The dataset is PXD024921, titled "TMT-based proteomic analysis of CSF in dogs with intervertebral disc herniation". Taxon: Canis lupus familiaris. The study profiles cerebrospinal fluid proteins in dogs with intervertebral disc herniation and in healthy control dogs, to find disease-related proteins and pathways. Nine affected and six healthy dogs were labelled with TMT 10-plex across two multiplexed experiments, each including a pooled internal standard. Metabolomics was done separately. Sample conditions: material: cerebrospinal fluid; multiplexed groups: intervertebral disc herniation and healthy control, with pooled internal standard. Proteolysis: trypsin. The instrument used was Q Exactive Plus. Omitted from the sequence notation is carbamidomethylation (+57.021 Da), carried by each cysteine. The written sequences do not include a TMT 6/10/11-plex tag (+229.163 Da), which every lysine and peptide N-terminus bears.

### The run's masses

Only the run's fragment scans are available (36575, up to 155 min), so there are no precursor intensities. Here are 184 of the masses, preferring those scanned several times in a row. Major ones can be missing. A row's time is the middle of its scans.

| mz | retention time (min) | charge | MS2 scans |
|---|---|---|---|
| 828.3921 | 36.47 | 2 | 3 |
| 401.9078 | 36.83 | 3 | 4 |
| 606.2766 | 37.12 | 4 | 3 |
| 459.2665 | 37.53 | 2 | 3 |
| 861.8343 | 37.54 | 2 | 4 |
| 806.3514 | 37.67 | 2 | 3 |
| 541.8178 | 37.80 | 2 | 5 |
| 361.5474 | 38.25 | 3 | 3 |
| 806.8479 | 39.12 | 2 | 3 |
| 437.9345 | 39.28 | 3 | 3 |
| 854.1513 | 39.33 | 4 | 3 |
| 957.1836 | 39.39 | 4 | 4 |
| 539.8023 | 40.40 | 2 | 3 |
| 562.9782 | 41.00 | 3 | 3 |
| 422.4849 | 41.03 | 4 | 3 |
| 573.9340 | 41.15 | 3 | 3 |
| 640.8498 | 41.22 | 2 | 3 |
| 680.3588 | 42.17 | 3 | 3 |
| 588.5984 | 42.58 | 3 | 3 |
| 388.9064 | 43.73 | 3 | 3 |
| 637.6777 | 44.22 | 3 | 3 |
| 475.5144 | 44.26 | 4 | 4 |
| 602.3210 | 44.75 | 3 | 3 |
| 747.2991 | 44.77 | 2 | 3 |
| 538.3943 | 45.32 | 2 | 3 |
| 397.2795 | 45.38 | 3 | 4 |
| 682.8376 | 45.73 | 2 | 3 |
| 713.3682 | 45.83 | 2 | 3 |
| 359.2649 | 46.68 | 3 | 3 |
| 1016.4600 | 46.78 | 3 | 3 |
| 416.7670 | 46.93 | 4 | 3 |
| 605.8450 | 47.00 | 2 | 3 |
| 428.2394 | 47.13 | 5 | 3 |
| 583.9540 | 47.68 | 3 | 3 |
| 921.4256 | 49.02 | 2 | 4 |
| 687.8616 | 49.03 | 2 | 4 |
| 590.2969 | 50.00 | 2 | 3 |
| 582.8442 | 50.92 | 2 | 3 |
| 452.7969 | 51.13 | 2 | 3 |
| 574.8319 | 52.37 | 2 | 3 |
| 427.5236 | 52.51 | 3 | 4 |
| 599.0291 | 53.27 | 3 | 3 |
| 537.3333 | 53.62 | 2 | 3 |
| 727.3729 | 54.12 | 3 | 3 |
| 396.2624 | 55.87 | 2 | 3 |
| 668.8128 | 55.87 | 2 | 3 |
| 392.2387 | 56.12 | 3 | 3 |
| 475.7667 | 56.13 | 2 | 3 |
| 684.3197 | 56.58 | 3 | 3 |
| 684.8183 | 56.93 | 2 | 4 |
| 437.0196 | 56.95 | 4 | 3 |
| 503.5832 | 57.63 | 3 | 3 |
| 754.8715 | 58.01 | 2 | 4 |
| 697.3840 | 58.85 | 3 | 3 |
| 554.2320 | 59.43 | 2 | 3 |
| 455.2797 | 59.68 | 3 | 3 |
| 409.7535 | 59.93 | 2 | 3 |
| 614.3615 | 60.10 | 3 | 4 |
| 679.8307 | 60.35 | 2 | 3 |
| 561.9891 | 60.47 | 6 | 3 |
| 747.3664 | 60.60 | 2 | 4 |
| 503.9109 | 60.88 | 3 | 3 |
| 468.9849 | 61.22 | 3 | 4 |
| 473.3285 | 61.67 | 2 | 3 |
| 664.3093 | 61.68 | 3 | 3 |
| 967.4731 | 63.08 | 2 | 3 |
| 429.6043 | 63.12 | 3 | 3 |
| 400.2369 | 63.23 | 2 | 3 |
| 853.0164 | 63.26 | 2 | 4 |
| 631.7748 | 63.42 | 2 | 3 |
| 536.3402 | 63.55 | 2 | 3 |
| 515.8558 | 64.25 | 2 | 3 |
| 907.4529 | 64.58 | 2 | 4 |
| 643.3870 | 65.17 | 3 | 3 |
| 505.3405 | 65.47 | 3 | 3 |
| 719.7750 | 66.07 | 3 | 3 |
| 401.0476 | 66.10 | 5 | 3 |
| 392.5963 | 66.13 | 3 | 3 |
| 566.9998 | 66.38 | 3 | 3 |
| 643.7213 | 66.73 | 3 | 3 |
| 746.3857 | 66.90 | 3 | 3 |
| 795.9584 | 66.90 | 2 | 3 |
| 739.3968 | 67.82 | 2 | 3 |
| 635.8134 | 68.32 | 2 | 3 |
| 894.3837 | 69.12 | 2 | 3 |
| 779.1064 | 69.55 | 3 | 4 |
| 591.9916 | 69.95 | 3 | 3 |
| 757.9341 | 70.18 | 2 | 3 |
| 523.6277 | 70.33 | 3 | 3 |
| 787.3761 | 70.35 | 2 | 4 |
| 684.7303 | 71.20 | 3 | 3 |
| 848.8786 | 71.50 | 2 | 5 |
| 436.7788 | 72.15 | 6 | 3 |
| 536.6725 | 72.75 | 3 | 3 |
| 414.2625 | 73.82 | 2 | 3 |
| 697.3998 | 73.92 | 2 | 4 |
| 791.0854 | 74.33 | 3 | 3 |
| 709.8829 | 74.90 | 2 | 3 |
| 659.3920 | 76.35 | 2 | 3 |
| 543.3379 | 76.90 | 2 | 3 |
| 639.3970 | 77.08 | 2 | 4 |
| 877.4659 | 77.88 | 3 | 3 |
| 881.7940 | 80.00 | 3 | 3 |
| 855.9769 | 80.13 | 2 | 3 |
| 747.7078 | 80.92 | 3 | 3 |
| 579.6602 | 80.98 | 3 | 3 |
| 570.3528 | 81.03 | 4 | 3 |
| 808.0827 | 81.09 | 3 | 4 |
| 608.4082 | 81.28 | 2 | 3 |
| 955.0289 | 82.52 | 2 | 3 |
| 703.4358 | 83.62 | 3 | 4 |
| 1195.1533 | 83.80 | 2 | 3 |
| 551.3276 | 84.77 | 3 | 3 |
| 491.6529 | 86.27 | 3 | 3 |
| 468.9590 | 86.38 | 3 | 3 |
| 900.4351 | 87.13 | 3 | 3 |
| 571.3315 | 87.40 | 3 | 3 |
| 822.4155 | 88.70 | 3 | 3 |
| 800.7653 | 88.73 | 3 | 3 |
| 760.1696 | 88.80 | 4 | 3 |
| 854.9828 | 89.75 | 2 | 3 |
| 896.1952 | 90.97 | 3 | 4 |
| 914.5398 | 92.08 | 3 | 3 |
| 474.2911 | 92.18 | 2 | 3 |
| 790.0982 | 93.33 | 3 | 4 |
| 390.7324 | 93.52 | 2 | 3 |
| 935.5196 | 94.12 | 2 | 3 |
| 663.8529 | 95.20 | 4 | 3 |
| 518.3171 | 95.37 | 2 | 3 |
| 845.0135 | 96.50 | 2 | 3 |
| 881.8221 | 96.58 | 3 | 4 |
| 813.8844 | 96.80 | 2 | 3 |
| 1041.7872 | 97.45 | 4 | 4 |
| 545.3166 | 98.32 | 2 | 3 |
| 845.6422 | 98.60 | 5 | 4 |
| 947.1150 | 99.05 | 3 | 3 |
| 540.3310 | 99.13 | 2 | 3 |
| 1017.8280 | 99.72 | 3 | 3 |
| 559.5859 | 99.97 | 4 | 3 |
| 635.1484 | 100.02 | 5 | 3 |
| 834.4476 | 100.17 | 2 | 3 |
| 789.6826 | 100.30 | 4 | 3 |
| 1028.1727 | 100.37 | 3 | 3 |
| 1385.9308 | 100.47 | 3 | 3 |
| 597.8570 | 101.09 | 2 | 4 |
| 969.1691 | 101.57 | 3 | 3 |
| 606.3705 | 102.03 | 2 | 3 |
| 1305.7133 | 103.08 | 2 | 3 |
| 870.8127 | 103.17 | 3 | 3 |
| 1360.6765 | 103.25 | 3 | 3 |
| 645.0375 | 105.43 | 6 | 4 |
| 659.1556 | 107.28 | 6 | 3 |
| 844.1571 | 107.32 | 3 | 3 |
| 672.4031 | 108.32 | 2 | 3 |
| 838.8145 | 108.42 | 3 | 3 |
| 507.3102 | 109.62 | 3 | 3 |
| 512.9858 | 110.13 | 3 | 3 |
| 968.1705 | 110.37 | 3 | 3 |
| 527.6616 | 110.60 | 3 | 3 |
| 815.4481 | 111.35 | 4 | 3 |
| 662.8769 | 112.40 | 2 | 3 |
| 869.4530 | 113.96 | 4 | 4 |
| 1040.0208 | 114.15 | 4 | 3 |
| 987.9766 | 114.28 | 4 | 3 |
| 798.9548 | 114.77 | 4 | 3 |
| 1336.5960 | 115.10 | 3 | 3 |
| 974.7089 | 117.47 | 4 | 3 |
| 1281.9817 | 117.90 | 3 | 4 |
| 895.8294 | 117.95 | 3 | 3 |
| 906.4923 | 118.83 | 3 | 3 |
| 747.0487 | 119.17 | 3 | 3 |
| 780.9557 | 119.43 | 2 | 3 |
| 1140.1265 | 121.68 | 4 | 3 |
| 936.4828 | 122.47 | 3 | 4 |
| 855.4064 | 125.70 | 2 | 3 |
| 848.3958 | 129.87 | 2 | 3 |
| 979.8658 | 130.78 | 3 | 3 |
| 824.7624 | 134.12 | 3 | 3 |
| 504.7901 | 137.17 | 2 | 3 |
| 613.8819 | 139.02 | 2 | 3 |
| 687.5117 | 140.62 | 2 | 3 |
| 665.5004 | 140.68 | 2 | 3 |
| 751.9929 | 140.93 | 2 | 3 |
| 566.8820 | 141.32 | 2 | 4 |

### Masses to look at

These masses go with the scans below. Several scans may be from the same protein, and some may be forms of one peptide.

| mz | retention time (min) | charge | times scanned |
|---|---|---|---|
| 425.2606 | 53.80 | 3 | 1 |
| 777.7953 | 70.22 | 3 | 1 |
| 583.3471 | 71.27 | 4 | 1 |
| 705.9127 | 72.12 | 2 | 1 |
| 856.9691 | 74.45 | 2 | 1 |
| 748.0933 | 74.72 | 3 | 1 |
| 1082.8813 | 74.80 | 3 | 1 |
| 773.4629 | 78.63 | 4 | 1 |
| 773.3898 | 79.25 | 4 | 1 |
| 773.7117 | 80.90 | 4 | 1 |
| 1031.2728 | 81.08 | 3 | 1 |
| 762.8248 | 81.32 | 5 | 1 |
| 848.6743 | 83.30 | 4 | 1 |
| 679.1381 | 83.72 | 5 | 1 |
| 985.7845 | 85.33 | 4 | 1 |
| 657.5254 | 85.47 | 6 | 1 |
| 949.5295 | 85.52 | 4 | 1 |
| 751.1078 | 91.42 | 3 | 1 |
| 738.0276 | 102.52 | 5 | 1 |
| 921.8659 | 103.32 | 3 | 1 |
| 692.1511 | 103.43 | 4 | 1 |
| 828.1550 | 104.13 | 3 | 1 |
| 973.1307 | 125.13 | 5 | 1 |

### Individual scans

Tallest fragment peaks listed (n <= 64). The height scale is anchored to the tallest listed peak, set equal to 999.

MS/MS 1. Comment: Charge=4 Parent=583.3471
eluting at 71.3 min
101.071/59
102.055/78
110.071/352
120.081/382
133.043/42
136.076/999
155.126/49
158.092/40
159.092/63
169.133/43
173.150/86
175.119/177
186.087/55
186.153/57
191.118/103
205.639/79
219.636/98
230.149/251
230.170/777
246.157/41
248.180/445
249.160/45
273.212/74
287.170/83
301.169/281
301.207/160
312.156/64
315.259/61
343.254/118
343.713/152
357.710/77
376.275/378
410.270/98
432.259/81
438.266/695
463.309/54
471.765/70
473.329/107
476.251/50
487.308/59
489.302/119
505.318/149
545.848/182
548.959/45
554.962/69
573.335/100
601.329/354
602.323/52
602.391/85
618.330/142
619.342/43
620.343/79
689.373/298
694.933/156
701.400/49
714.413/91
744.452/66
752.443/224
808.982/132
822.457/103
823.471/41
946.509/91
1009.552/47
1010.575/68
Assignments: y1 +K = 376.275; y2 +E = 505.318; y3 +D = 620.343; y4(2+) +K = 489.302; y5(2+) +L = 545.848; y6(2+) +I = 602.391; y8(2+) +GQ = 694.933; y9(2+) +N[Deamidated] = 752.443; y10(2+) +L = 808.982; b1 +A = 301.207; b2 +H = 438.266; b2(2+) = 219.636; b3 +Y = 601.329; b3(2+) = 301.169; b4 +I = 714.413; b4(2+) = 357.710; b6(2+) +LN[Deamidated] = 471.765; y2-H2O = 487.308; a1 = 273.212; a2 = 410.270; a3 = 573.335; int(GQ-CO) = 158.092; int(GQ) = 186.087; imm(Q) = 101.071; imm(E) = 102.055; imm(H) = 110.071; imm(Y) = 136.076; cleaved tag = 230.170
Plausible peptides:
1) AHYILN[Deamidated]GQILKDEK, probability 0.99
From: Pregnancy zone protein-like (LOC611458, A0A8C0NZB9)

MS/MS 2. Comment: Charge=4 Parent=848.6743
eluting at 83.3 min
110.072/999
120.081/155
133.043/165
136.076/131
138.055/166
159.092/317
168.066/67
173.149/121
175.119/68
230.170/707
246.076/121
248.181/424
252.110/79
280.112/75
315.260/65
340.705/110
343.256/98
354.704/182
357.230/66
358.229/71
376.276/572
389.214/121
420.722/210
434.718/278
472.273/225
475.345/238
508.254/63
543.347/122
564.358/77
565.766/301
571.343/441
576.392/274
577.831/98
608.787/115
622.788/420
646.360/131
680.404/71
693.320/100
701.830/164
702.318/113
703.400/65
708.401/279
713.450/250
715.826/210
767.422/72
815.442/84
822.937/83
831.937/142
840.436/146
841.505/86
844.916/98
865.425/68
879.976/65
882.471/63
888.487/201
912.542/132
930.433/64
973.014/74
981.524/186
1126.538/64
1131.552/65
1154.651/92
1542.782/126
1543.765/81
Assignments: y1 +K = 376.276; y2 +V = 475.345; y3 +T = 576.392; y4 +H = 713.450; y4(2+) = 357.230; y5 +Q = 841.505; y6 +A = 912.542; y8 +NQ = 1154.651; y8(2+) = 577.831; y9(2+) +H = 646.360; y11(2+) +EL = 767.422; y12(2+) +E = 831.937; y13(2+) +L = 888.487; y14(2+) +W = 981.524; b1 +Q = 358.229; b2 +N = 472.273; b3 +V = 571.343; b4 +H = 708.401; b4(2+) = 354.704; b5(2+) +C = 434.718; b6(2+) +F = 508.254; b7(2+) +D = 565.766; b8(2+) +N = 622.788; b9(2+) +W = 715.826; y12-H2O(2+) = 822.937; y13-NH3(2+) = 879.976; y14-NH3(2+) = 973.014; a3 = 543.347; a4 = 680.404; int(HN) = 252.110; imm(H) = 110.072; imm(F) = 120.081; imm(C(cam)) = 133.043; imm(W) = 159.092; cleaved tag = 230.170
Plausible peptides:
1) QNVHCFDNWWLEELHNQAQHTVK, probability 0.99
From: Pregnancy zone protein-like (LOC611458, A0A8C0NZB9)

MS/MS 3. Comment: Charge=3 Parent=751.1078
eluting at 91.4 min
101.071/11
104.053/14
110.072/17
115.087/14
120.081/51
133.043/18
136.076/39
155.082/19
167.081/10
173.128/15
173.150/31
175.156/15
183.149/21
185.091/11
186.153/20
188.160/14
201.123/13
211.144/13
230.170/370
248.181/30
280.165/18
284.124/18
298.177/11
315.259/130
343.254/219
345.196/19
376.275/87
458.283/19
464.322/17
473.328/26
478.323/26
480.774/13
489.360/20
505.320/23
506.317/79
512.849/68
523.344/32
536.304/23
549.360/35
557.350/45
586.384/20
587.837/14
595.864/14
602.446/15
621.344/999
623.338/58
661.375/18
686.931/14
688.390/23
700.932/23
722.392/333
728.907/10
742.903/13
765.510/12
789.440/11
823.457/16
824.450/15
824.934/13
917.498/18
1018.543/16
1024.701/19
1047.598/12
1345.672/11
Assignments: y1 +K = 376.275; y2 +I = 489.360; y3 +L = 602.446; y4 +Y = 765.510; b1 +D = 345.196; b4(2+) +EKE = 480.774; b6(2+) +LT = 587.837; b7(2+) +F = 661.375; b8(2+) +Y = 742.903; b9(2+) +Y = 824.450; imm(F) = 120.081; imm(Y) = 136.076; cleaved tag = 230.170
Plausible peptides:
1) DEKELTFYYLIK with an M+2 precursor, probability 0.90
From: Pregnancy zone protein-like (LOC611458, A0A8C0NZB9)

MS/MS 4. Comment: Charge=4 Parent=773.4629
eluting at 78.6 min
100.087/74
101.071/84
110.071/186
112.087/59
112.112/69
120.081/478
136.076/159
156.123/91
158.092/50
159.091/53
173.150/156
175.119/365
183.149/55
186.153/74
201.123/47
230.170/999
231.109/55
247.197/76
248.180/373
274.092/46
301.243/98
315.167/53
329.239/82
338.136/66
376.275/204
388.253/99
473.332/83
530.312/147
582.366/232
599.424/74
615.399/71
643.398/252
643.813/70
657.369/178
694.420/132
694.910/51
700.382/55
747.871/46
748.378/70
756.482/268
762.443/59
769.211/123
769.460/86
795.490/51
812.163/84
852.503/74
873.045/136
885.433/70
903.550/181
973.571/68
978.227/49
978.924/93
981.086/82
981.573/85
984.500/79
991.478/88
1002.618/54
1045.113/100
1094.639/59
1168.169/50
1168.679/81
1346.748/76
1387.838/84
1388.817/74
Assignments: y1 +R = 175.119; y6 = 657.369; y10 = 1387.838; y10(2+) = 694.420; y11(2+) +K = 873.045; y11(3+) = 582.366; y13(2+) +TD = 981.086; y14(2+) +Q = 1045.113; y15(2+) +V = 1094.639; y16(2+) +F = 1168.169; b1 +V = 329.239; b3 +NS = 530.312; b4 +L = 643.398; b5 +I = 756.482; b6 +F = 903.550; b7 +V = 1002.618; b10 +QTD = 1346.748; b11(2+) +K = 852.503; b15(3+) = 812.163; y1-NH3 = 158.092; a1 = 301.243; a4 = 615.399; p-NH3(4+) = 769.211; int(SL) = 201.123; int(NSL) = 315.167; imm(Q) = 101.071; imm(R-NH3) = 112.087; imm(F) = 120.081; imm(Y) = 136.076; cleaved tag = 230.170; p-NH3(4+) iso1 = 769.460; y16(2+) iso1 = 1168.679
Plausible peptides:
1) VNSLIFVQTDKPIYKPGQTVR, probability 0.99
From: a variant or close relative of Pregnancy zone protein-like (LOC611458, A0A8C0NZB9)

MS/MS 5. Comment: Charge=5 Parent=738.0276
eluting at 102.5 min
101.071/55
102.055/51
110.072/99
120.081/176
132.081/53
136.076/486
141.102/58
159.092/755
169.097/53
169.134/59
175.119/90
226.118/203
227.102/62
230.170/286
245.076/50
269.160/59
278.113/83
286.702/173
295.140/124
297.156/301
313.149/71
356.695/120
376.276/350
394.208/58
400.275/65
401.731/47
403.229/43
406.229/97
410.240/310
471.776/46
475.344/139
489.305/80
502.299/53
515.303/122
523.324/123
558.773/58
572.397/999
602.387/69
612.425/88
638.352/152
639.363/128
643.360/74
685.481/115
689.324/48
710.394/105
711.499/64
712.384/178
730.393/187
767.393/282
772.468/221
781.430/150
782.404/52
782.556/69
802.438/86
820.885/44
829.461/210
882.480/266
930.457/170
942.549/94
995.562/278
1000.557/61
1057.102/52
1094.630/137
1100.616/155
Assignments: y1 +K = 376.276; y2 +V = 475.344; y3 +P = 572.397; y3(2+) = 286.702; y4 +L = 685.481; b2 +AV = 400.275; b3 +D = 515.303; b4 +Q = 643.360; b5 +S = 730.393; b6 +V = 829.461; b7 +L = 942.549; b10(2+) +LMK = 772.468; b14(2+) = 1000.557; b15(2+) +L = 1057.102; b16(2+) +S = 1100.616; b5-H2O = 712.384; int(SPQ-H2O) = 295.140; int(SPQ) = 313.149; int(LMK) = 602.387; int(PQSVYN) = 689.324; imm(Q) = 101.071; imm(E) = 102.055; imm(Y) = 136.076; cleaved tag = 230.170
Plausible peptides:
1) AVDQSVLLMKPETELSPQSVYNLLPVK, probability 0.99
From: Pregnancy zone protein-like (LOC611458, A0A8C0NZB9)

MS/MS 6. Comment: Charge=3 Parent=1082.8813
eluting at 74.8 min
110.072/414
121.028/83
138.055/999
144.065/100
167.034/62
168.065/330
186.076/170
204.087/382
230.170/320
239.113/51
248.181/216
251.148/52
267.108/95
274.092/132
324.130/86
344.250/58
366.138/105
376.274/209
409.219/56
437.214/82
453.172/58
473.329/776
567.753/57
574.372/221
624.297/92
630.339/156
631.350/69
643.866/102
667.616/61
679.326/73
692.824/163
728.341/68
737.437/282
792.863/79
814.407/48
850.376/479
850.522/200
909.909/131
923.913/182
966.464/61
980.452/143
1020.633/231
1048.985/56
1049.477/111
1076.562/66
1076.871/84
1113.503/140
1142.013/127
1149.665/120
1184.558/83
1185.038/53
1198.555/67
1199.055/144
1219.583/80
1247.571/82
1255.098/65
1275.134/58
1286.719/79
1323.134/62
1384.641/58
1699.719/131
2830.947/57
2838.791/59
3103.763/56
Assignments: y1 +K = 376.274; y2 +P = 473.329; y3 +T = 574.372; y4 +Y = 737.437; y5 +I = 850.522; y7 +GI = 1020.633; y8 +E = 1149.665; y9 +H = 1286.719; y9(2+) = 643.866; b3 +RED = 630.339; b7(2+) = 567.753; b8(2+) +I = 624.297; b9 +H = 1384.641; b9(2+) = 692.824; b10(2+) +A = 728.341; b11(2+) +E = 792.863; b12(2+) +D = 850.376; b13(2+) +F = 923.913; b14(2+) +I = 980.452; b15(2+) +H = 1048.985; b16(2+) +E = 1113.503; b17(2+) +G = 1142.013; b18(2+) +I = 1198.555; b19(2+) +I = 1255.098; p-NH3(3+) = 1076.871; int(HE-CO) = 239.113; int(IH) = 251.148; int(HE) = 267.108; int(HEG) = 324.130; int(IHEG) = 437.214; int(HAED) = 453.172; imm(H) = 110.072; cleaved tag = 230.170; b18(2+) iso1 = 1199.055
Plausible peptides:
1) REDSEQCIHAEDFIHEGIIYTPK with an M+1 precursor, probability 0.99
From: Pregnancy zone protein-like (LOC611458, A0A8C0NZB9)

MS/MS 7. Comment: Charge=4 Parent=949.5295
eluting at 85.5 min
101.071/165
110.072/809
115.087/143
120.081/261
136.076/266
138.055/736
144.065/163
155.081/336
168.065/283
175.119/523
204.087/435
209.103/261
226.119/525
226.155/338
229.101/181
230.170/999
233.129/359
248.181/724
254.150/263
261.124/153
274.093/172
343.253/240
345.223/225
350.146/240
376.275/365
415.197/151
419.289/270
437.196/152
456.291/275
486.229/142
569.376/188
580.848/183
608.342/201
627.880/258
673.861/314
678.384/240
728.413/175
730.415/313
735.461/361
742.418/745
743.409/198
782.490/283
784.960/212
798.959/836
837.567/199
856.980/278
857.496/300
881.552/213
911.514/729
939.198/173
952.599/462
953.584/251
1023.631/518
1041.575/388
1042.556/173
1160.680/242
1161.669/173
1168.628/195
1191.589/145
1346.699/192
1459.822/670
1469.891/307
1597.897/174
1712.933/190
Assignments: y1 +R = 175.119; y4 +PLA = 456.291; y5 +L = 569.376; y7 +NV = 782.490; y8 +V = 881.552; y9 +A = 952.599; y10 +A = 1023.631; y11 +H = 1160.680; y11(2+) = 580.848; y14 +PMA = 1459.822; y14(2+) = 730.415; y17 +PGV = 1712.933; y17(2+) = 856.980; b1 +I = 343.253; b3 +HK = 837.567; b3(2+) = 419.289; b7(2+) = 678.384; b8(2+) +Q = 742.418; b9(2+) +L = 798.959; b11(2+) +PQ = 911.514; b13(2+) +PY = 1041.575; y20-NH3(2+) = 1042.556; int(PG) = 155.081; int(AH) = 209.103; int(PQ) = 226.119; int(PM) = 229.101; int(PY-CO) = 233.129; int(PGV) = 254.150; int(PY) = 261.124; int(PYPG) = 415.197; int(PMAH) = 437.196; imm(Q) = 101.071; imm(H) = 110.072; imm(F) = 120.081; imm(Y) = 136.076; cleaved tag = 230.170
Plausible peptides:
1) IHKPNFCQLPQPYPGVPMAHAAVNVLPLAR with an M+1 precursor, probability 0.99
From: Pregnancy zone protein-like (LOC611458, A0A8C0NZB9)

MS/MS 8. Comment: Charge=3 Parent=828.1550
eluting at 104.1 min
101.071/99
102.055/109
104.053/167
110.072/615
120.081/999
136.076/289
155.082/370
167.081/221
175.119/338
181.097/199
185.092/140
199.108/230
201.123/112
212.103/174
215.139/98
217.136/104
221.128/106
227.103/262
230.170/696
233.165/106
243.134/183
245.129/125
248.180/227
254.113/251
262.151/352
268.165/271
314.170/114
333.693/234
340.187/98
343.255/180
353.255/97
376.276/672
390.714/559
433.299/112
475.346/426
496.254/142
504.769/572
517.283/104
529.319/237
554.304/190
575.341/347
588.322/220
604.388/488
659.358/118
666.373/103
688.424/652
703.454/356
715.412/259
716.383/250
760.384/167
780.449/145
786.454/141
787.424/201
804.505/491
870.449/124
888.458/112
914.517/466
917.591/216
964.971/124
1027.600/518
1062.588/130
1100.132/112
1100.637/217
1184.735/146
Assignments: y1 +K = 376.276; y2 +V = 475.346; y3 +E = 604.388; y4 +V = 703.454; y5 +T = 804.505; y6 +I = 917.591; y9 +PGL = 1184.735; b3 +PFT = 575.341; b4 +I = 688.424; b6 +PE = 914.517; b7 +L = 1027.600; int(PGL) = 268.165; int(IPE) = 340.187; imm(E) = 102.055; imm(F) = 120.081; cleaved tag = 230.170
Plausible peptides:
1) PFTIPELPSSPGLITVEVK, probability 0.99
From: Pregnancy zone protein-like (LOC611458, A0A8C0NZB9)

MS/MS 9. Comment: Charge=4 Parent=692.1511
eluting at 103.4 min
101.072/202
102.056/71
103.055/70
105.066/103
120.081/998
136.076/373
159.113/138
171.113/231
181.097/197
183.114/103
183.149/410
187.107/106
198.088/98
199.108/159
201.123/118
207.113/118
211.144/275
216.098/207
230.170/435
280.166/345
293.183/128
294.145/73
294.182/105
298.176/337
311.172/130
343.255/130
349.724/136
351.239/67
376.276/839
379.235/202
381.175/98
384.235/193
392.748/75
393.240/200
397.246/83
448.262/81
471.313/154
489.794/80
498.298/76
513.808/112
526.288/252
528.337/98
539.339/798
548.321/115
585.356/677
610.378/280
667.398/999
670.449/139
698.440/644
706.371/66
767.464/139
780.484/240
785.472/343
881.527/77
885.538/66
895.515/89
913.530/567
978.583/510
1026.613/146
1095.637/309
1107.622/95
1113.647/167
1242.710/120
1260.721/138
Assignments: y1 +K = 376.276; y2 +Y = 539.339; y3 +A = 610.378; y4 +G = 667.398; y5 +L = 780.484; y6 +T = 881.527; y7 +P = 978.583; y7(2+) = 489.794; y8 +E = 1107.622; b1 +L = 343.255; b2 +Q = 471.313; b3 +G = 528.337; b4 +G = 585.356; b5 +L = 698.440; b6 +S = 785.472; b7 +Q = 913.530; b8 +L = 1026.613; b9 +S = 1113.647; b10 +F = 1260.721; b6-H2O = 767.464; b7-H2O = 895.515; b9-H2O = 1095.637; b10-H2O = 1242.710; a5 = 670.449; a7 = 885.538; int(SV-CO) = 159.113; int(GL) = 171.113; int(PT-H2O) = 181.097; int(LS-H2O) = 183.114; int(PL-CO) = 183.149; int(SV) = 187.107; int(SQ-H2O) = 198.088; int(PT) = 199.108; int(LS) = 201.123; int(PL) = 211.144; int(SQ) = 216.098; int(PLS-H2O) = 280.166; int(PLS) = 298.176; int(PLSV) = 397.246; int(PLSVE) = 526.288; imm(Q) = 101.072; imm(E) = 102.056; imm(F) = 120.081; imm(Y) = 136.076; cleaved tag = 230.170
Plausible peptides:
1) LQGGLSQLSFPLSVEPTLGAYK with an M+2 precursor, probability 0.99
From: Pregnancy zone protein-like (LOC611458, A0A8C0NZB9)

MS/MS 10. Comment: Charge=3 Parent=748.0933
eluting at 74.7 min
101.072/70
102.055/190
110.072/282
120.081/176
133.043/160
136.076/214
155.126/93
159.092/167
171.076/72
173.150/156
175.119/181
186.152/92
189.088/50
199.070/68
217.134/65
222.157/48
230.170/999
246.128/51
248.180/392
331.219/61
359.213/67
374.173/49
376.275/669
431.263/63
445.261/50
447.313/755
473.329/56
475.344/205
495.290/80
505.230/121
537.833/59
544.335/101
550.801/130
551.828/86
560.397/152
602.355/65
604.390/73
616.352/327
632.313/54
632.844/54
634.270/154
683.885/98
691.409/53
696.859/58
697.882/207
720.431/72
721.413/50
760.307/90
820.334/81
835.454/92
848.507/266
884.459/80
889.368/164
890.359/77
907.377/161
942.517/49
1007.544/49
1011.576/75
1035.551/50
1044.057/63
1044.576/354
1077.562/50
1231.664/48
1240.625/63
Assignments: y1 +K = 376.275; y2 +V = 475.344; y3 +E = 604.390; y5 +PF = 848.507; y6 +Y = 1011.576; y12(2+) = 942.517; b1 +E = 359.213; b4 +SGE = 632.313; b5(2+) +K = 495.290; b6(2+) +I = 551.828; b7(2+) +E = 616.352; b8(2+) +Y = 697.882; b11(2+) +PFE = 884.459; a1 = 331.219; int(PFE) = 374.173; imm(E) = 102.055; imm(F) = 120.081; imm(Y) = 136.076; cleaved tag = 230.170
Plausible peptides:
1) ESGEKIEYPFEVK, probability 0.99
From: a variant or close relative of Pregnancy zone protein-like (LOC611458, A0A8C0NZB9)

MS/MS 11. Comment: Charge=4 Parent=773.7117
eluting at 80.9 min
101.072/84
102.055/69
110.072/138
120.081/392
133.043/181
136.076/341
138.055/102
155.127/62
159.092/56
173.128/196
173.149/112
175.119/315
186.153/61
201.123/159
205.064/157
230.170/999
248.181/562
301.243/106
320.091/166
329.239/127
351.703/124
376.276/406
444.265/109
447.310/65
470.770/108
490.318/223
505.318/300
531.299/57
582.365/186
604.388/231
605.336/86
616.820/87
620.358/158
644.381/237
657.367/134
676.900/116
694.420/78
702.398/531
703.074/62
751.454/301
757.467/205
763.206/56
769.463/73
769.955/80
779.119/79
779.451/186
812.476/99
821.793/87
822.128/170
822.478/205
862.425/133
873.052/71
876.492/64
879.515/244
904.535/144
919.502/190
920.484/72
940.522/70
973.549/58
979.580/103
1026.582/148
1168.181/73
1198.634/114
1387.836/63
Assignments: y1 +R = 175.119; y6 = 657.367; y10 = 1387.836; y10(2+) = 694.420; y11(2+) +K = 873.052; y11(3+) = 582.365; y16(2+) = 1168.181; y16(3+) = 779.119; b1 +V = 329.239; b2 +D = 444.265; b3 +S = 531.299; b4 +L = 644.381; b5 +I = 757.467; b6 +F = 904.535; a1 = 301.243; int(QTDK) = 702.398; imm(Q) = 101.072; imm(F) = 120.081; imm(Y) = 136.076; cleaved tag = 230.170; y16(3+) iso1 = 779.451
Plausible peptides:
1) VDSLIFVQTDKPIYKPGQTVR, probability 0.99
From: Pregnancy zone protein-like (LOC611458, A0A8C0NZB9)

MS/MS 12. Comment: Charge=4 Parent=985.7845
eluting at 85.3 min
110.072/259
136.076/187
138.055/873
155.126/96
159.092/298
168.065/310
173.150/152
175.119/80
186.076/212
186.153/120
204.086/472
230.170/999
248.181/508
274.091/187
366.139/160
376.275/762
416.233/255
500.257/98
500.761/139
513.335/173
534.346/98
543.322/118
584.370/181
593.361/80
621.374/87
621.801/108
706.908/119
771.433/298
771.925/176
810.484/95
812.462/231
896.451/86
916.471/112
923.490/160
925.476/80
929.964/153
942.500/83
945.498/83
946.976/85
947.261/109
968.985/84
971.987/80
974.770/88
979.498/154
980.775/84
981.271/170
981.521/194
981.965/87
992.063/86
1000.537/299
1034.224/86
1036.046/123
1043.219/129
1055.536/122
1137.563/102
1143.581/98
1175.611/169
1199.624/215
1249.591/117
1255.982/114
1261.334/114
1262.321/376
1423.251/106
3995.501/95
Assignments: y1 +K = 376.275; y2 +H = 513.335; y3 +A = 584.370; y5 +PM = 812.462; y7 +DQ = 1055.536; y8(2+) +K = 706.908; y9(2+) +E = 771.433; b2 +AD = 416.233; b6(2+) = 500.257; b14(2+) = 929.964; b15(2+) +V = 979.498; b16(2+) +L = 1036.046; b19(2+) +LVD = 1199.624; b22(3+) +EKD = 1000.537; b23(3+) +Q = 1043.219; y6-NH3 = 923.490; p-NH3(4+) = 981.271; imm(H) = 110.072; imm(Y) = 136.076; cleaved tag = 230.170; b6(2+) iso1 = 500.761; p-NH3(4+) iso1 = 981.521
Plausible peptides:
1) ADTYYRPGLPFYGQVLLVDEKDQPMAHK with an M+1 precursor, probability 0.90
From: Pregnancy zone protein-like (LOC611458, A0A8C0NZB9)

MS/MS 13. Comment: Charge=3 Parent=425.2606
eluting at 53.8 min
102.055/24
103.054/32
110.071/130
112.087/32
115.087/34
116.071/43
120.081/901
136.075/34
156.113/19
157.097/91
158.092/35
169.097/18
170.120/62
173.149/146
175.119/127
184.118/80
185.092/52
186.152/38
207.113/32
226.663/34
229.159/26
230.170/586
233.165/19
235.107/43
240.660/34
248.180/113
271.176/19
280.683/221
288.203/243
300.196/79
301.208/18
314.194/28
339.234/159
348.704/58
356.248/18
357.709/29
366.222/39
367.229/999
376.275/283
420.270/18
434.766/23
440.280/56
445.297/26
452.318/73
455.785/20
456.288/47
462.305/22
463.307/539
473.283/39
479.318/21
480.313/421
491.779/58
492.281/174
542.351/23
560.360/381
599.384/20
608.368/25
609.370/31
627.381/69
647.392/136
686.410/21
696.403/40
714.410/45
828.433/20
Assignments: y1 +K = 376.275; y2 +S = 463.307; y3 +P = 560.360; y3(2+) = 280.683; y4 +S = 647.392; b1 +H = 367.229; b1(2+) = 184.118; b2 +I = 480.313; b2(2+) = 240.660; b3 +F = 627.381; b3(2+) = 314.194; b4 +S = 714.410; b4(2+) = 357.709; y2-H2O = 445.297; y3-H2O = 542.351; b2-H2O = 462.305; b3-H2O = 609.370; b4-H2O = 696.403; b4-H2O(2+) = 348.704; a1 = 339.234; a2 = 452.318; a3 = 599.384; int(SP-CO) = 157.097; int(SP) = 185.092; int(FS-CO) = 207.113; int(FS) = 235.107; imm(H) = 110.071; imm(F) = 120.081; cleaved tag = 230.170
Plausible peptides:
1) HIFSPSK, probability 0.99
From: Pregnancy zone protein-like (LOC611458, A0A8C0NZB9)

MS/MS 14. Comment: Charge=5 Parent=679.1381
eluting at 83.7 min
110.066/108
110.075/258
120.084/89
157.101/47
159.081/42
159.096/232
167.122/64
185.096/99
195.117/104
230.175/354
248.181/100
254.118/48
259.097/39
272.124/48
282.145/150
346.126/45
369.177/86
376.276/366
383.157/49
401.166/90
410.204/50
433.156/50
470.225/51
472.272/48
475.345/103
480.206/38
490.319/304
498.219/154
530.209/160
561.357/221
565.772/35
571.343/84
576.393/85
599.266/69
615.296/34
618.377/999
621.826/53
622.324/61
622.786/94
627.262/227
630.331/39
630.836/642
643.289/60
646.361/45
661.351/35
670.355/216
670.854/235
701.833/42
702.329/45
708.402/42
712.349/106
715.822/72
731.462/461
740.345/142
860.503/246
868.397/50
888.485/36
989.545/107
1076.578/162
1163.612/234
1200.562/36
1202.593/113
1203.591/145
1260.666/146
Same neutral mass as scan 2, in a different charge state and at about the same time. Shared peaks include that scan's b7(2+), b8(2+), b9(2+), y1, y2, y3, y9(2+) and y13(2+).
Assignments: y1 +K = 376.276; y2 +V = 475.345; y3 +T = 576.393; y9(2+) = 646.361; y13(2+) = 888.485; b2 +QN = 472.272; b3 +V = 571.343; b4 +H = 708.402; b7(2+) +CFD = 565.772; b8(2+) +N = 622.786; b9(2+) +W = 715.822
Plausible peptides:
1) QNVHCFDNWWLEELHNQAQHTVK, probability 0.90
From: Pregnancy zone protein-like (LOC611458, A0A8C0NZB9)

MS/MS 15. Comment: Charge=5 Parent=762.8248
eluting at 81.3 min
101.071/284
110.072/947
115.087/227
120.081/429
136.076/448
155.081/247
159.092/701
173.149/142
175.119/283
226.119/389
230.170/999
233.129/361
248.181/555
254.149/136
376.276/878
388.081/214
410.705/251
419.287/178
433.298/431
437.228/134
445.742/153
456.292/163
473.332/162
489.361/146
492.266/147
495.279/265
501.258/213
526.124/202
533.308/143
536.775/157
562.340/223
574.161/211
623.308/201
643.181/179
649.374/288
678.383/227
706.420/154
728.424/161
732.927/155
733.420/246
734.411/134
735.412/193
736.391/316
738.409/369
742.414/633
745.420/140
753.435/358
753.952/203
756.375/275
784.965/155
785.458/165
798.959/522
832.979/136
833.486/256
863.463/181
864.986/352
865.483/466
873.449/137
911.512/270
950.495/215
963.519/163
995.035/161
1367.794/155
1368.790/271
Assignments: y1 +R = 175.119; y4 +PLA = 456.292; y14(2+) = 738.409; y17(2+) +PGV = 864.986; y19(2+) +PY = 995.035; b3(2+) +IHK = 419.287; b7(2+) = 678.383; b8(2+) +Q = 742.414; b8(3+) = 495.279; b9(2+) +L = 798.959; b11(2+) +PQ = 911.512; y17-CH4SO(2+) = 832.979; int(PGV) = 254.149; int(HKPN) = 706.420; imm(Q) = 101.071; imm(H) = 110.072; imm(F) = 120.081; imm(Y) = 136.076; cleaved tag = 230.170; y17-CH4SO(2+) iso1 = 833.486; y17(2+) iso1 = 865.483
Plausible peptides:
1) IHKPNFCQLPQPYPGVPM[Oxidation]AHAAVNVLPLAR, probability 0.90
From: Pregnancy zone protein-like (LOC611458, A0A8C0NZB9)

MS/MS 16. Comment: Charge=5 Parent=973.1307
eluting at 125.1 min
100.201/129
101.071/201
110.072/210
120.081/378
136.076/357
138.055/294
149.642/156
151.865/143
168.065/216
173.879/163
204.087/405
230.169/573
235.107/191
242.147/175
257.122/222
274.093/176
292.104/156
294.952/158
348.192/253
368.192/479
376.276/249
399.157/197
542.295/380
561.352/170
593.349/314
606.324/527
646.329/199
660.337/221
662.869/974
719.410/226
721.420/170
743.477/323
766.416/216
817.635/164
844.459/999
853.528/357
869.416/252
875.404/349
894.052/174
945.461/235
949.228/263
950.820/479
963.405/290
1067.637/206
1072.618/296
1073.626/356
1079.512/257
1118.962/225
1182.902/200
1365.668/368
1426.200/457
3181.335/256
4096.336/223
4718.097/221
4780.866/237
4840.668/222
Assignments: y1 +K = 376.276; y3 +AN = 561.352; y21(3+) = 950.820; b4 = 660.337; b6 +IA = 844.459; imm(Q) = 101.071; imm(F) = 120.081; imm(Y) = 136.076; cleaved tag = 230.169
Plausible peptides:
1) VESDIAPAAQLLIYAILPN[Deamidated]GEIVADTEKLEIENCFANK with an M+1 precursor, probability 0.45
2) VESDIAPAAQLLIYAILPNGEIVADTEKLEIEN[Deamidated]CFANK with an M+1 precursor, probability 0.10
From: Pregnancy zone protein-like (LOC611458, A0A8C0NZB9), if the peptide is right

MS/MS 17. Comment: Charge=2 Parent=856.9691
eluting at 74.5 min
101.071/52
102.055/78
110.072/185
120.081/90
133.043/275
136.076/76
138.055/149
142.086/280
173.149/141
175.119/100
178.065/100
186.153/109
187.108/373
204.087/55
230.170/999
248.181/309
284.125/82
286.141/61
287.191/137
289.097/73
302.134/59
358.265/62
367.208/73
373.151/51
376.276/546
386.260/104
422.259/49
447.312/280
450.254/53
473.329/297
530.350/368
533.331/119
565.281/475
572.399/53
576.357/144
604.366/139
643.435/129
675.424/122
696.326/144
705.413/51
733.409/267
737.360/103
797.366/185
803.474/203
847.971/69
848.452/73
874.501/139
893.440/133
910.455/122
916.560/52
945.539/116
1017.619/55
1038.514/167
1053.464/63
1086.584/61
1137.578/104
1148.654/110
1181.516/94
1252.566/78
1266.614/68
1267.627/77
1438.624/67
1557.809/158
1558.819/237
Assignments: y1 +K = 376.276; y2 +A = 447.312; y3 +E = 576.357; y4 +V = 675.424; y5 +Q = 803.474; y6 +I = 916.560; y7 +T = 1017.619; y8 +M = 1148.654; b1 +G = 287.191; b2 +Y = 450.254; b3 +D = 565.281; b4 +M = 696.326; b5 +T = 797.366; b6 +I = 910.455; b7 +Q = 1038.514; b8 +V = 1137.578; b9 +E = 1266.614; y1-H2O = 358.265; a2 = 422.259; p-H2O(2+) = 847.971; p-NH3(2+) = 848.452; imm(Q) = 101.071; imm(E) = 102.055; imm(Y) = 136.076; cleaved tag = 230.170; b9 iso1 = 1267.627
Plausible peptides:
1) GYDMTIQVEAK, probability 0.99
From: Pregnancy zone protein-like (LOC611458, A0A8C0NZB9)

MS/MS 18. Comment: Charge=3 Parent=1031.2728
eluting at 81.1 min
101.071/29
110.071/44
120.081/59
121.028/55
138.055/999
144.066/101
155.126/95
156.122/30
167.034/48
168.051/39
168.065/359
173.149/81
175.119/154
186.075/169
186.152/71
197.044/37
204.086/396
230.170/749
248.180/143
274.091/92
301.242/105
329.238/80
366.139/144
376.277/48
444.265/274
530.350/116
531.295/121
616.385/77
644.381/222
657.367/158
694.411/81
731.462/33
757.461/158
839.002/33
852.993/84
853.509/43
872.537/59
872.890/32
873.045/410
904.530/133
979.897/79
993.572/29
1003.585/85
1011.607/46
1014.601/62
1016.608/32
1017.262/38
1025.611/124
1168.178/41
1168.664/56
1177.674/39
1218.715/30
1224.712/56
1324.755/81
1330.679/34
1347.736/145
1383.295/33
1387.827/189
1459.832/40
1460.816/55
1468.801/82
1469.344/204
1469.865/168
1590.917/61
The same neutral mass as scan 11, at another charge and at about the same time. Recurring here: scan 11's b5, b6, y1, y6, y10, y10(2+), y11(2+) and y16(2+).
Assignments: y1 +R = 175.119; y6 = 657.367; y8 +YK = 1177.674; y10 +PI = 1387.827; y10(2+) = 694.411; y11(2+) +K = 873.045; y16(2+) = 1168.178; y17(2+) +I = 1224.712; y19(2+) +SL = 1324.755; b1 +V = 329.238; b2 +D = 444.265; b3 +S = 531.295; b4 +L = 644.381; b5 +I = 757.461; b6 +F = 904.530; b7 +V = 1003.585; b10 +QTD = 1347.736; b11(2+) +K = 852.993; a1 = 301.242; a4 = 616.385; p-NH3(3+) = 1025.611; int(KPIY) = 731.462; imm(Q) = 101.071; imm(F) = 120.081; cleaved tag = 230.170
Plausible peptides:
1) VDSLIFVQTDKPIYKPGQTVR, probability 0.99
From: Pregnancy zone protein-like (LOC611458, A0A8C0NZB9)

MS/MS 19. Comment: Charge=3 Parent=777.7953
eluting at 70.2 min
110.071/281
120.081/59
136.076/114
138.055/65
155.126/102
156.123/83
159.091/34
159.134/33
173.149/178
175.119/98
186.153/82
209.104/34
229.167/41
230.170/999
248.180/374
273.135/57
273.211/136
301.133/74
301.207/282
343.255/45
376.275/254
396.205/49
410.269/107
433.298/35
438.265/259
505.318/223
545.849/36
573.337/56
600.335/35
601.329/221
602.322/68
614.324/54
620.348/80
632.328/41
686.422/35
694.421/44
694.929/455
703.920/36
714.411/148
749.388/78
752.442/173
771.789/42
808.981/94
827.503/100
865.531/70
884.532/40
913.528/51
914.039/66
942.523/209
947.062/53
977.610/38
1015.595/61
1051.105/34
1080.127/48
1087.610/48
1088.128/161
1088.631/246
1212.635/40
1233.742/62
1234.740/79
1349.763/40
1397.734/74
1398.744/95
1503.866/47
Assignments: y1 +K = 376.275; y2 +E = 505.318; y3 +D = 620.348; y4 +K = 977.610; y5(2+) +L = 545.849; y8(2+) +GQI = 694.929; y9 +N[Deamidated] = 1503.866; y9(2+) = 752.442; y10(2+) +L = 808.981; y11(2+) +I = 865.531; y12(2+) +Y = 947.062; y13(2+) +H = 1015.595; b1 +A = 301.207; b2 +H = 438.265; b3 +Y = 601.329; b4 +I = 714.411; b5 +L = 827.503; b6 +N[Deamidated] = 942.523; b12(2+) = 913.528; y8-NH3(2+) = 686.422; a1 = 273.211; a2 = 410.269; a3 = 573.337; p-NH3(3+) = 771.789; imm(H) = 110.071; imm(Y) = 136.076; cleaved tag = 230.170
Plausible peptides:
1) AHYILN[Deamidated]GQILKDEK with an M+1 precursor, probability 0.90
From: Pregnancy zone protein-like (LOC611458, A0A8C0NZB9)

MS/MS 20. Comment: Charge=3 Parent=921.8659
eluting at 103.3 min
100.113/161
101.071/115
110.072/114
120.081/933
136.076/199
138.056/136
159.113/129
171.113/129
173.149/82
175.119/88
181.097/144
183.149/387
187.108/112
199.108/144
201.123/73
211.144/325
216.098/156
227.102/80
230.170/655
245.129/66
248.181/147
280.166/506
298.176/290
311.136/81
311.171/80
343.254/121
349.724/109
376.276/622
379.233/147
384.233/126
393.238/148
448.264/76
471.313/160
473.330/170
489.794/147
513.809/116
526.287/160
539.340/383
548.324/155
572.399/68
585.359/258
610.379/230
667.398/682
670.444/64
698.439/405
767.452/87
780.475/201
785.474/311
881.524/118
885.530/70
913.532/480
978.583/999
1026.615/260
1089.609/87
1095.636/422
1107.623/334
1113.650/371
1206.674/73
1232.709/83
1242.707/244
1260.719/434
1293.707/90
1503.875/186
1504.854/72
Assignments: y1 +K = 376.276; y2 +Y = 539.340; y3 +A = 610.379; y4 +G = 667.398; y5 +L = 780.475; y6 +T = 881.524; y7 +P = 978.583; y7(2+) = 489.794; y8 +E = 1107.623; y12 = 1503.875; b1 +L = 343.254; b2 +Q = 471.313; b4 +GG = 585.359; b5 +L = 698.439; b6 +S = 785.474; b7 +Q = 913.532; b8 +L = 1026.615; b9 +S = 1113.650; b10 +F = 1260.719; y8-H2O = 1089.609; b9-H2O = 1095.636; b10-H2O = 1242.707; a5 = 670.444; int(SV-CO) = 159.113; int(GL) = 171.113; int(PT-H2O) = 181.097; int(PL-CO) = 183.149; int(SV) = 187.108; int(PT) = 199.108; int(LS) = 201.123; int(PL) = 211.144; int(SQ) = 216.098; int(EP) = 227.102; int(FP) = 245.129; int(PLS-H2O) = 280.166; int(PLS) = 298.176; int(PLSVE) = 526.287; imm(Q) = 101.071; imm(F) = 120.081; imm(Y) = 136.076; cleaved tag = 230.170
Plausible peptides:
1) LQGGLSQLSFPLSVEPTLGAYK, probability 0.99
From: Pregnancy zone protein-like (LOC611458, A0A8C0NZB9)

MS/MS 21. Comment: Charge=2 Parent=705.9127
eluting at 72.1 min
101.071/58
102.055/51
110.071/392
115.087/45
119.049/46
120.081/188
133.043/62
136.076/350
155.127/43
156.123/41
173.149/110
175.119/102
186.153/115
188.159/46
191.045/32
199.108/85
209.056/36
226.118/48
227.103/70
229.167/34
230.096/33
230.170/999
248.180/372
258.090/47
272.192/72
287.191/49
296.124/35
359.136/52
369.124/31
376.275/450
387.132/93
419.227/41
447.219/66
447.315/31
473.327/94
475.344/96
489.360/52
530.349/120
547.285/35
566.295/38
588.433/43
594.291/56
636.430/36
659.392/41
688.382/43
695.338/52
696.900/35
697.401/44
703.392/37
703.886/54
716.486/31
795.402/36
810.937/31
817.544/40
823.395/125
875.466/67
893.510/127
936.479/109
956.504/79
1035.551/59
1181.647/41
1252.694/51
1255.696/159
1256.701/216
Assignments: y1 +K = 376.275; y2 +V = 475.344; y3 +L = 588.433; y4 +Q = 716.486; b1 +G = 287.191; b2 +C = 447.219; b3 +F = 594.291; b4 +T = 695.338; b5 +Q = 823.395; b6 +L = 936.479; b7 +V = 1035.551; a2 = 419.227; a3 = 566.295; a5 = 795.402; p-H2O(2+) = 696.900; p-NH3(2+) = 697.401; imm(Q) = 101.071; imm(F) = 120.081; imm(C(cam)) = 133.043; cleaved tag = 230.170
Plausible peptides:
1) GCFTQLVK, probability 0.99
From: Pregnancy zone protein-like (LOC611458, A0A8C0NZB9)

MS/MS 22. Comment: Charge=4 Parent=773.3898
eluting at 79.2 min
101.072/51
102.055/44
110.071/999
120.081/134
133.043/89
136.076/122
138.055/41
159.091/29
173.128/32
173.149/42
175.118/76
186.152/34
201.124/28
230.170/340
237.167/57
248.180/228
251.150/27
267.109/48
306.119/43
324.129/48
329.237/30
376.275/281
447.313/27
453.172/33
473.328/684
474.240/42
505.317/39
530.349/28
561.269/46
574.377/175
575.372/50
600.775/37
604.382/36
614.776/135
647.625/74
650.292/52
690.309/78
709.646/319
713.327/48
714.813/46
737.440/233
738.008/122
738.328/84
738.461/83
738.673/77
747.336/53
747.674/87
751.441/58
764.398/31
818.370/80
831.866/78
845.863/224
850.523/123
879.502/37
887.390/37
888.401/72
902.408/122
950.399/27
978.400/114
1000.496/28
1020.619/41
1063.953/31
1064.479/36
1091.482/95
Assignments: y1 +K = 376.275; y2 +P = 473.328; y2(2+) = 237.167; y3 +T = 574.377; y4 +Y = 737.440; y5 +I = 850.523; y7 +GI = 1020.619; b2 +ED = 474.240; b3 +S = 561.269; b4 +E = 690.309; b5 +Q = 818.370; b6 +C = 978.400; b7 +I = 1091.482; b8(2+) +H = 614.776; b9(2+) +A = 650.292; b10(2+) +E = 714.813; b12(2+) +DF = 845.863; b13(2+) +I = 902.408; b14(3+) +H = 647.625; b16(2+) +EG = 1063.953; b16(3+) = 709.646; b17(3+) +I = 747.336; int(IH) = 251.150; int(HE) = 267.109; int(HEG-H2O) = 306.119; int(HEG) = 324.129; int(HAED) = 453.172; imm(Q) = 101.072; imm(E) = 102.055; imm(H) = 110.071; imm(F) = 120.081; imm(C(cam)) = 133.043; imm(Y) = 136.076; cleaved tag = 230.170; b17(3+) iso1 = 747.674
Plausible peptides:
1) EDSEQCIHAEDFIHEGIIYTPK with an M+1 precursor, probability 0.99
From: Pregnancy zone protein-like (LOC611458, A0A8C0NZB9)

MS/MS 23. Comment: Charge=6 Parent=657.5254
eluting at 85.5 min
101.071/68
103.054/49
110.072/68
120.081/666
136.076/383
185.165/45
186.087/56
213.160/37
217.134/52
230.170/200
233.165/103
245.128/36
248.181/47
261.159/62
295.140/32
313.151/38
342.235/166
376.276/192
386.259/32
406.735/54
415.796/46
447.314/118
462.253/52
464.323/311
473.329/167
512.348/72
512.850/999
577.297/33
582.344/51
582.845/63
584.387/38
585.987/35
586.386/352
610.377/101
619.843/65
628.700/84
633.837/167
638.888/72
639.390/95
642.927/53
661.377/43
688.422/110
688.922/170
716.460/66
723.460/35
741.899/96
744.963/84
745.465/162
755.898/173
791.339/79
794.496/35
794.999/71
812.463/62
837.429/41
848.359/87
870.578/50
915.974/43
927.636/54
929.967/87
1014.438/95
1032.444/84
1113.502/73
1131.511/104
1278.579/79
Assignments: y1 +K = 376.276; y5 = 812.463; y5(2+) = 406.735; y11(3+) = 585.987; y13(3+) +LL = 661.377; b8(2+) = 577.297; b9(2+) +L = 633.837; b11(2+) +PF = 755.898; b12(2+) +Y = 837.429; b14(2+) +GQ = 929.967; y6-NH3(2+) = 462.253; imm(Q) = 101.071; imm(H) = 110.072; imm(F) = 120.081; imm(Y) = 136.076; cleaved tag = 230.170
Plausible peptides:
1) ADTYYRPGLPFYGQVLLVDEKDQPMAHK with an M+1 precursor, probability 0.85
From: Pregnancy zone protein-like (LOC611458, A0A8C0NZB9)

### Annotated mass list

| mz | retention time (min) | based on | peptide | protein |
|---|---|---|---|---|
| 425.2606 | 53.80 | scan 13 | HIFSPSK | Pregnancy zone protein-like (A0A8C0NZB9) |
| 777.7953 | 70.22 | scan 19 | AHYILN[Deamidated]GQILKDEK with an M+1 precursor | Pregnancy zone protein-like (A0A8C0NZB9) |
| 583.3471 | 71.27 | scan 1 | AHYILN[Deamidated]GQILKDEK | Pregnancy zone protein-like (A0A8C0NZB9) |
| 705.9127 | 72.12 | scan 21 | GCFTQLVK | Pregnancy zone protein-like (A0A8C0NZB9) |
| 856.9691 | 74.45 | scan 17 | GYDMTIQVEAK | Pregnancy zone protein-like (A0A8C0NZB9) |
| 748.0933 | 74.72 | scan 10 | ESGEKIEYPFEVK | a variant or close relative of Pregnancy zone protein-like (A0A8C0NZB9) |
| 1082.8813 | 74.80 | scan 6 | REDSEQCIHAEDFIHEGIIYTPK with an M+1 precursor | Pregnancy zone protein-like (A0A8C0NZB9) |
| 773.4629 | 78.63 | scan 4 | VNSLIFVQTDKPIYKPGQTVR | a variant or close relative of Pregnancy zone protein-like (A0A8C0NZB9) |
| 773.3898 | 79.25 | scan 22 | EDSEQCIHAEDFIHEGIIYTPK with an M+1 precursor | Pregnancy zone protein-like (A0A8C0NZB9) |
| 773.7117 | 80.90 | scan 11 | VDSLIFVQTDKPIYKPGQTVR | Pregnancy zone protein-like (A0A8C0NZB9) |
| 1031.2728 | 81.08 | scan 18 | VDSLIFVQTDKPIYKPGQTVR | Pregnancy zone protein-like (A0A8C0NZB9) |
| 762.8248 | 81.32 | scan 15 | IHKPNFCQLPQPYPGVPM[Oxidation]AHAAVNVLPLAR | Pregnancy zone protein-like (A0A8C0NZB9) |
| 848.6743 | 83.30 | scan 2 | QNVHCFDNWWLEELHNQAQHTVK | Pregnancy zone protein-like (A0A8C0NZB9) |
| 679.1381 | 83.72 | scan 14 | QNVHCFDNWWLEELHNQAQHTVK | Pregnancy zone protein-like (A0A8C0NZB9) |
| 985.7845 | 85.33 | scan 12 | ADTYYRPGLPFYGQVLLVDEKDQPMAHK with an M+1 precursor | Pregnancy zone protein-like (A0A8C0NZB9) |
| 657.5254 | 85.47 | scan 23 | ADTYYRPGLPFYGQVLLVDEKDQPMAHK with an M+1 precursor | Pregnancy zone protein-like (A0A8C0NZB9) |
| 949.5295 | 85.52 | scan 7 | IHKPNFCQLPQPYPGVPMAHAAVNVLPLAR with an M+1 precursor | Pregnancy zone protein-like (A0A8C0NZB9) |
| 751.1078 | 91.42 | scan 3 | DEKELTFYYLIK with an M+2 precursor | Pregnancy zone protein-like (A0A8C0NZB9) |
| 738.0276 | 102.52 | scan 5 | AVDQSVLLMKPETELSPQSVYNLLPVK | Pregnancy zone protein-like (A0A8C0NZB9) |
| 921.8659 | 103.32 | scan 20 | LQGGLSQLSFPLSVEPTLGAYK | Pregnancy zone protein-like (A0A8C0NZB9) |
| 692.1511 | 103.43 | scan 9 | LQGGLSQLSFPLSVEPTLGAYK with an M+2 precursor | Pregnancy zone protein-like (A0A8C0NZB9) |
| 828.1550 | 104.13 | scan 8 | PFTIPELPSSPGLITVEVK | Pregnancy zone protein-like (A0A8C0NZB9) |
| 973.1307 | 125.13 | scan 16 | VESDIAPAAQLLIYAILPN[Deamidated]GEIVADTEKLEIENCFANK with an M+1 precursor (only a guess) | Pregnancy zone protein-like (A0A8C0NZB9), if the peptide is right |

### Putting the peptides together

- Scans 1, 2, 3, 4, 5, 6, 7, 8, 9, 10, 11, 12, 13, 14, 15, 17, 18, 19, 20, 21, 22 and 23: 16 peptides of Pregnancy zone protein-like (LOC611458, A0A8C0NZB9) or of its close relatives. Scan 16 may belong here too.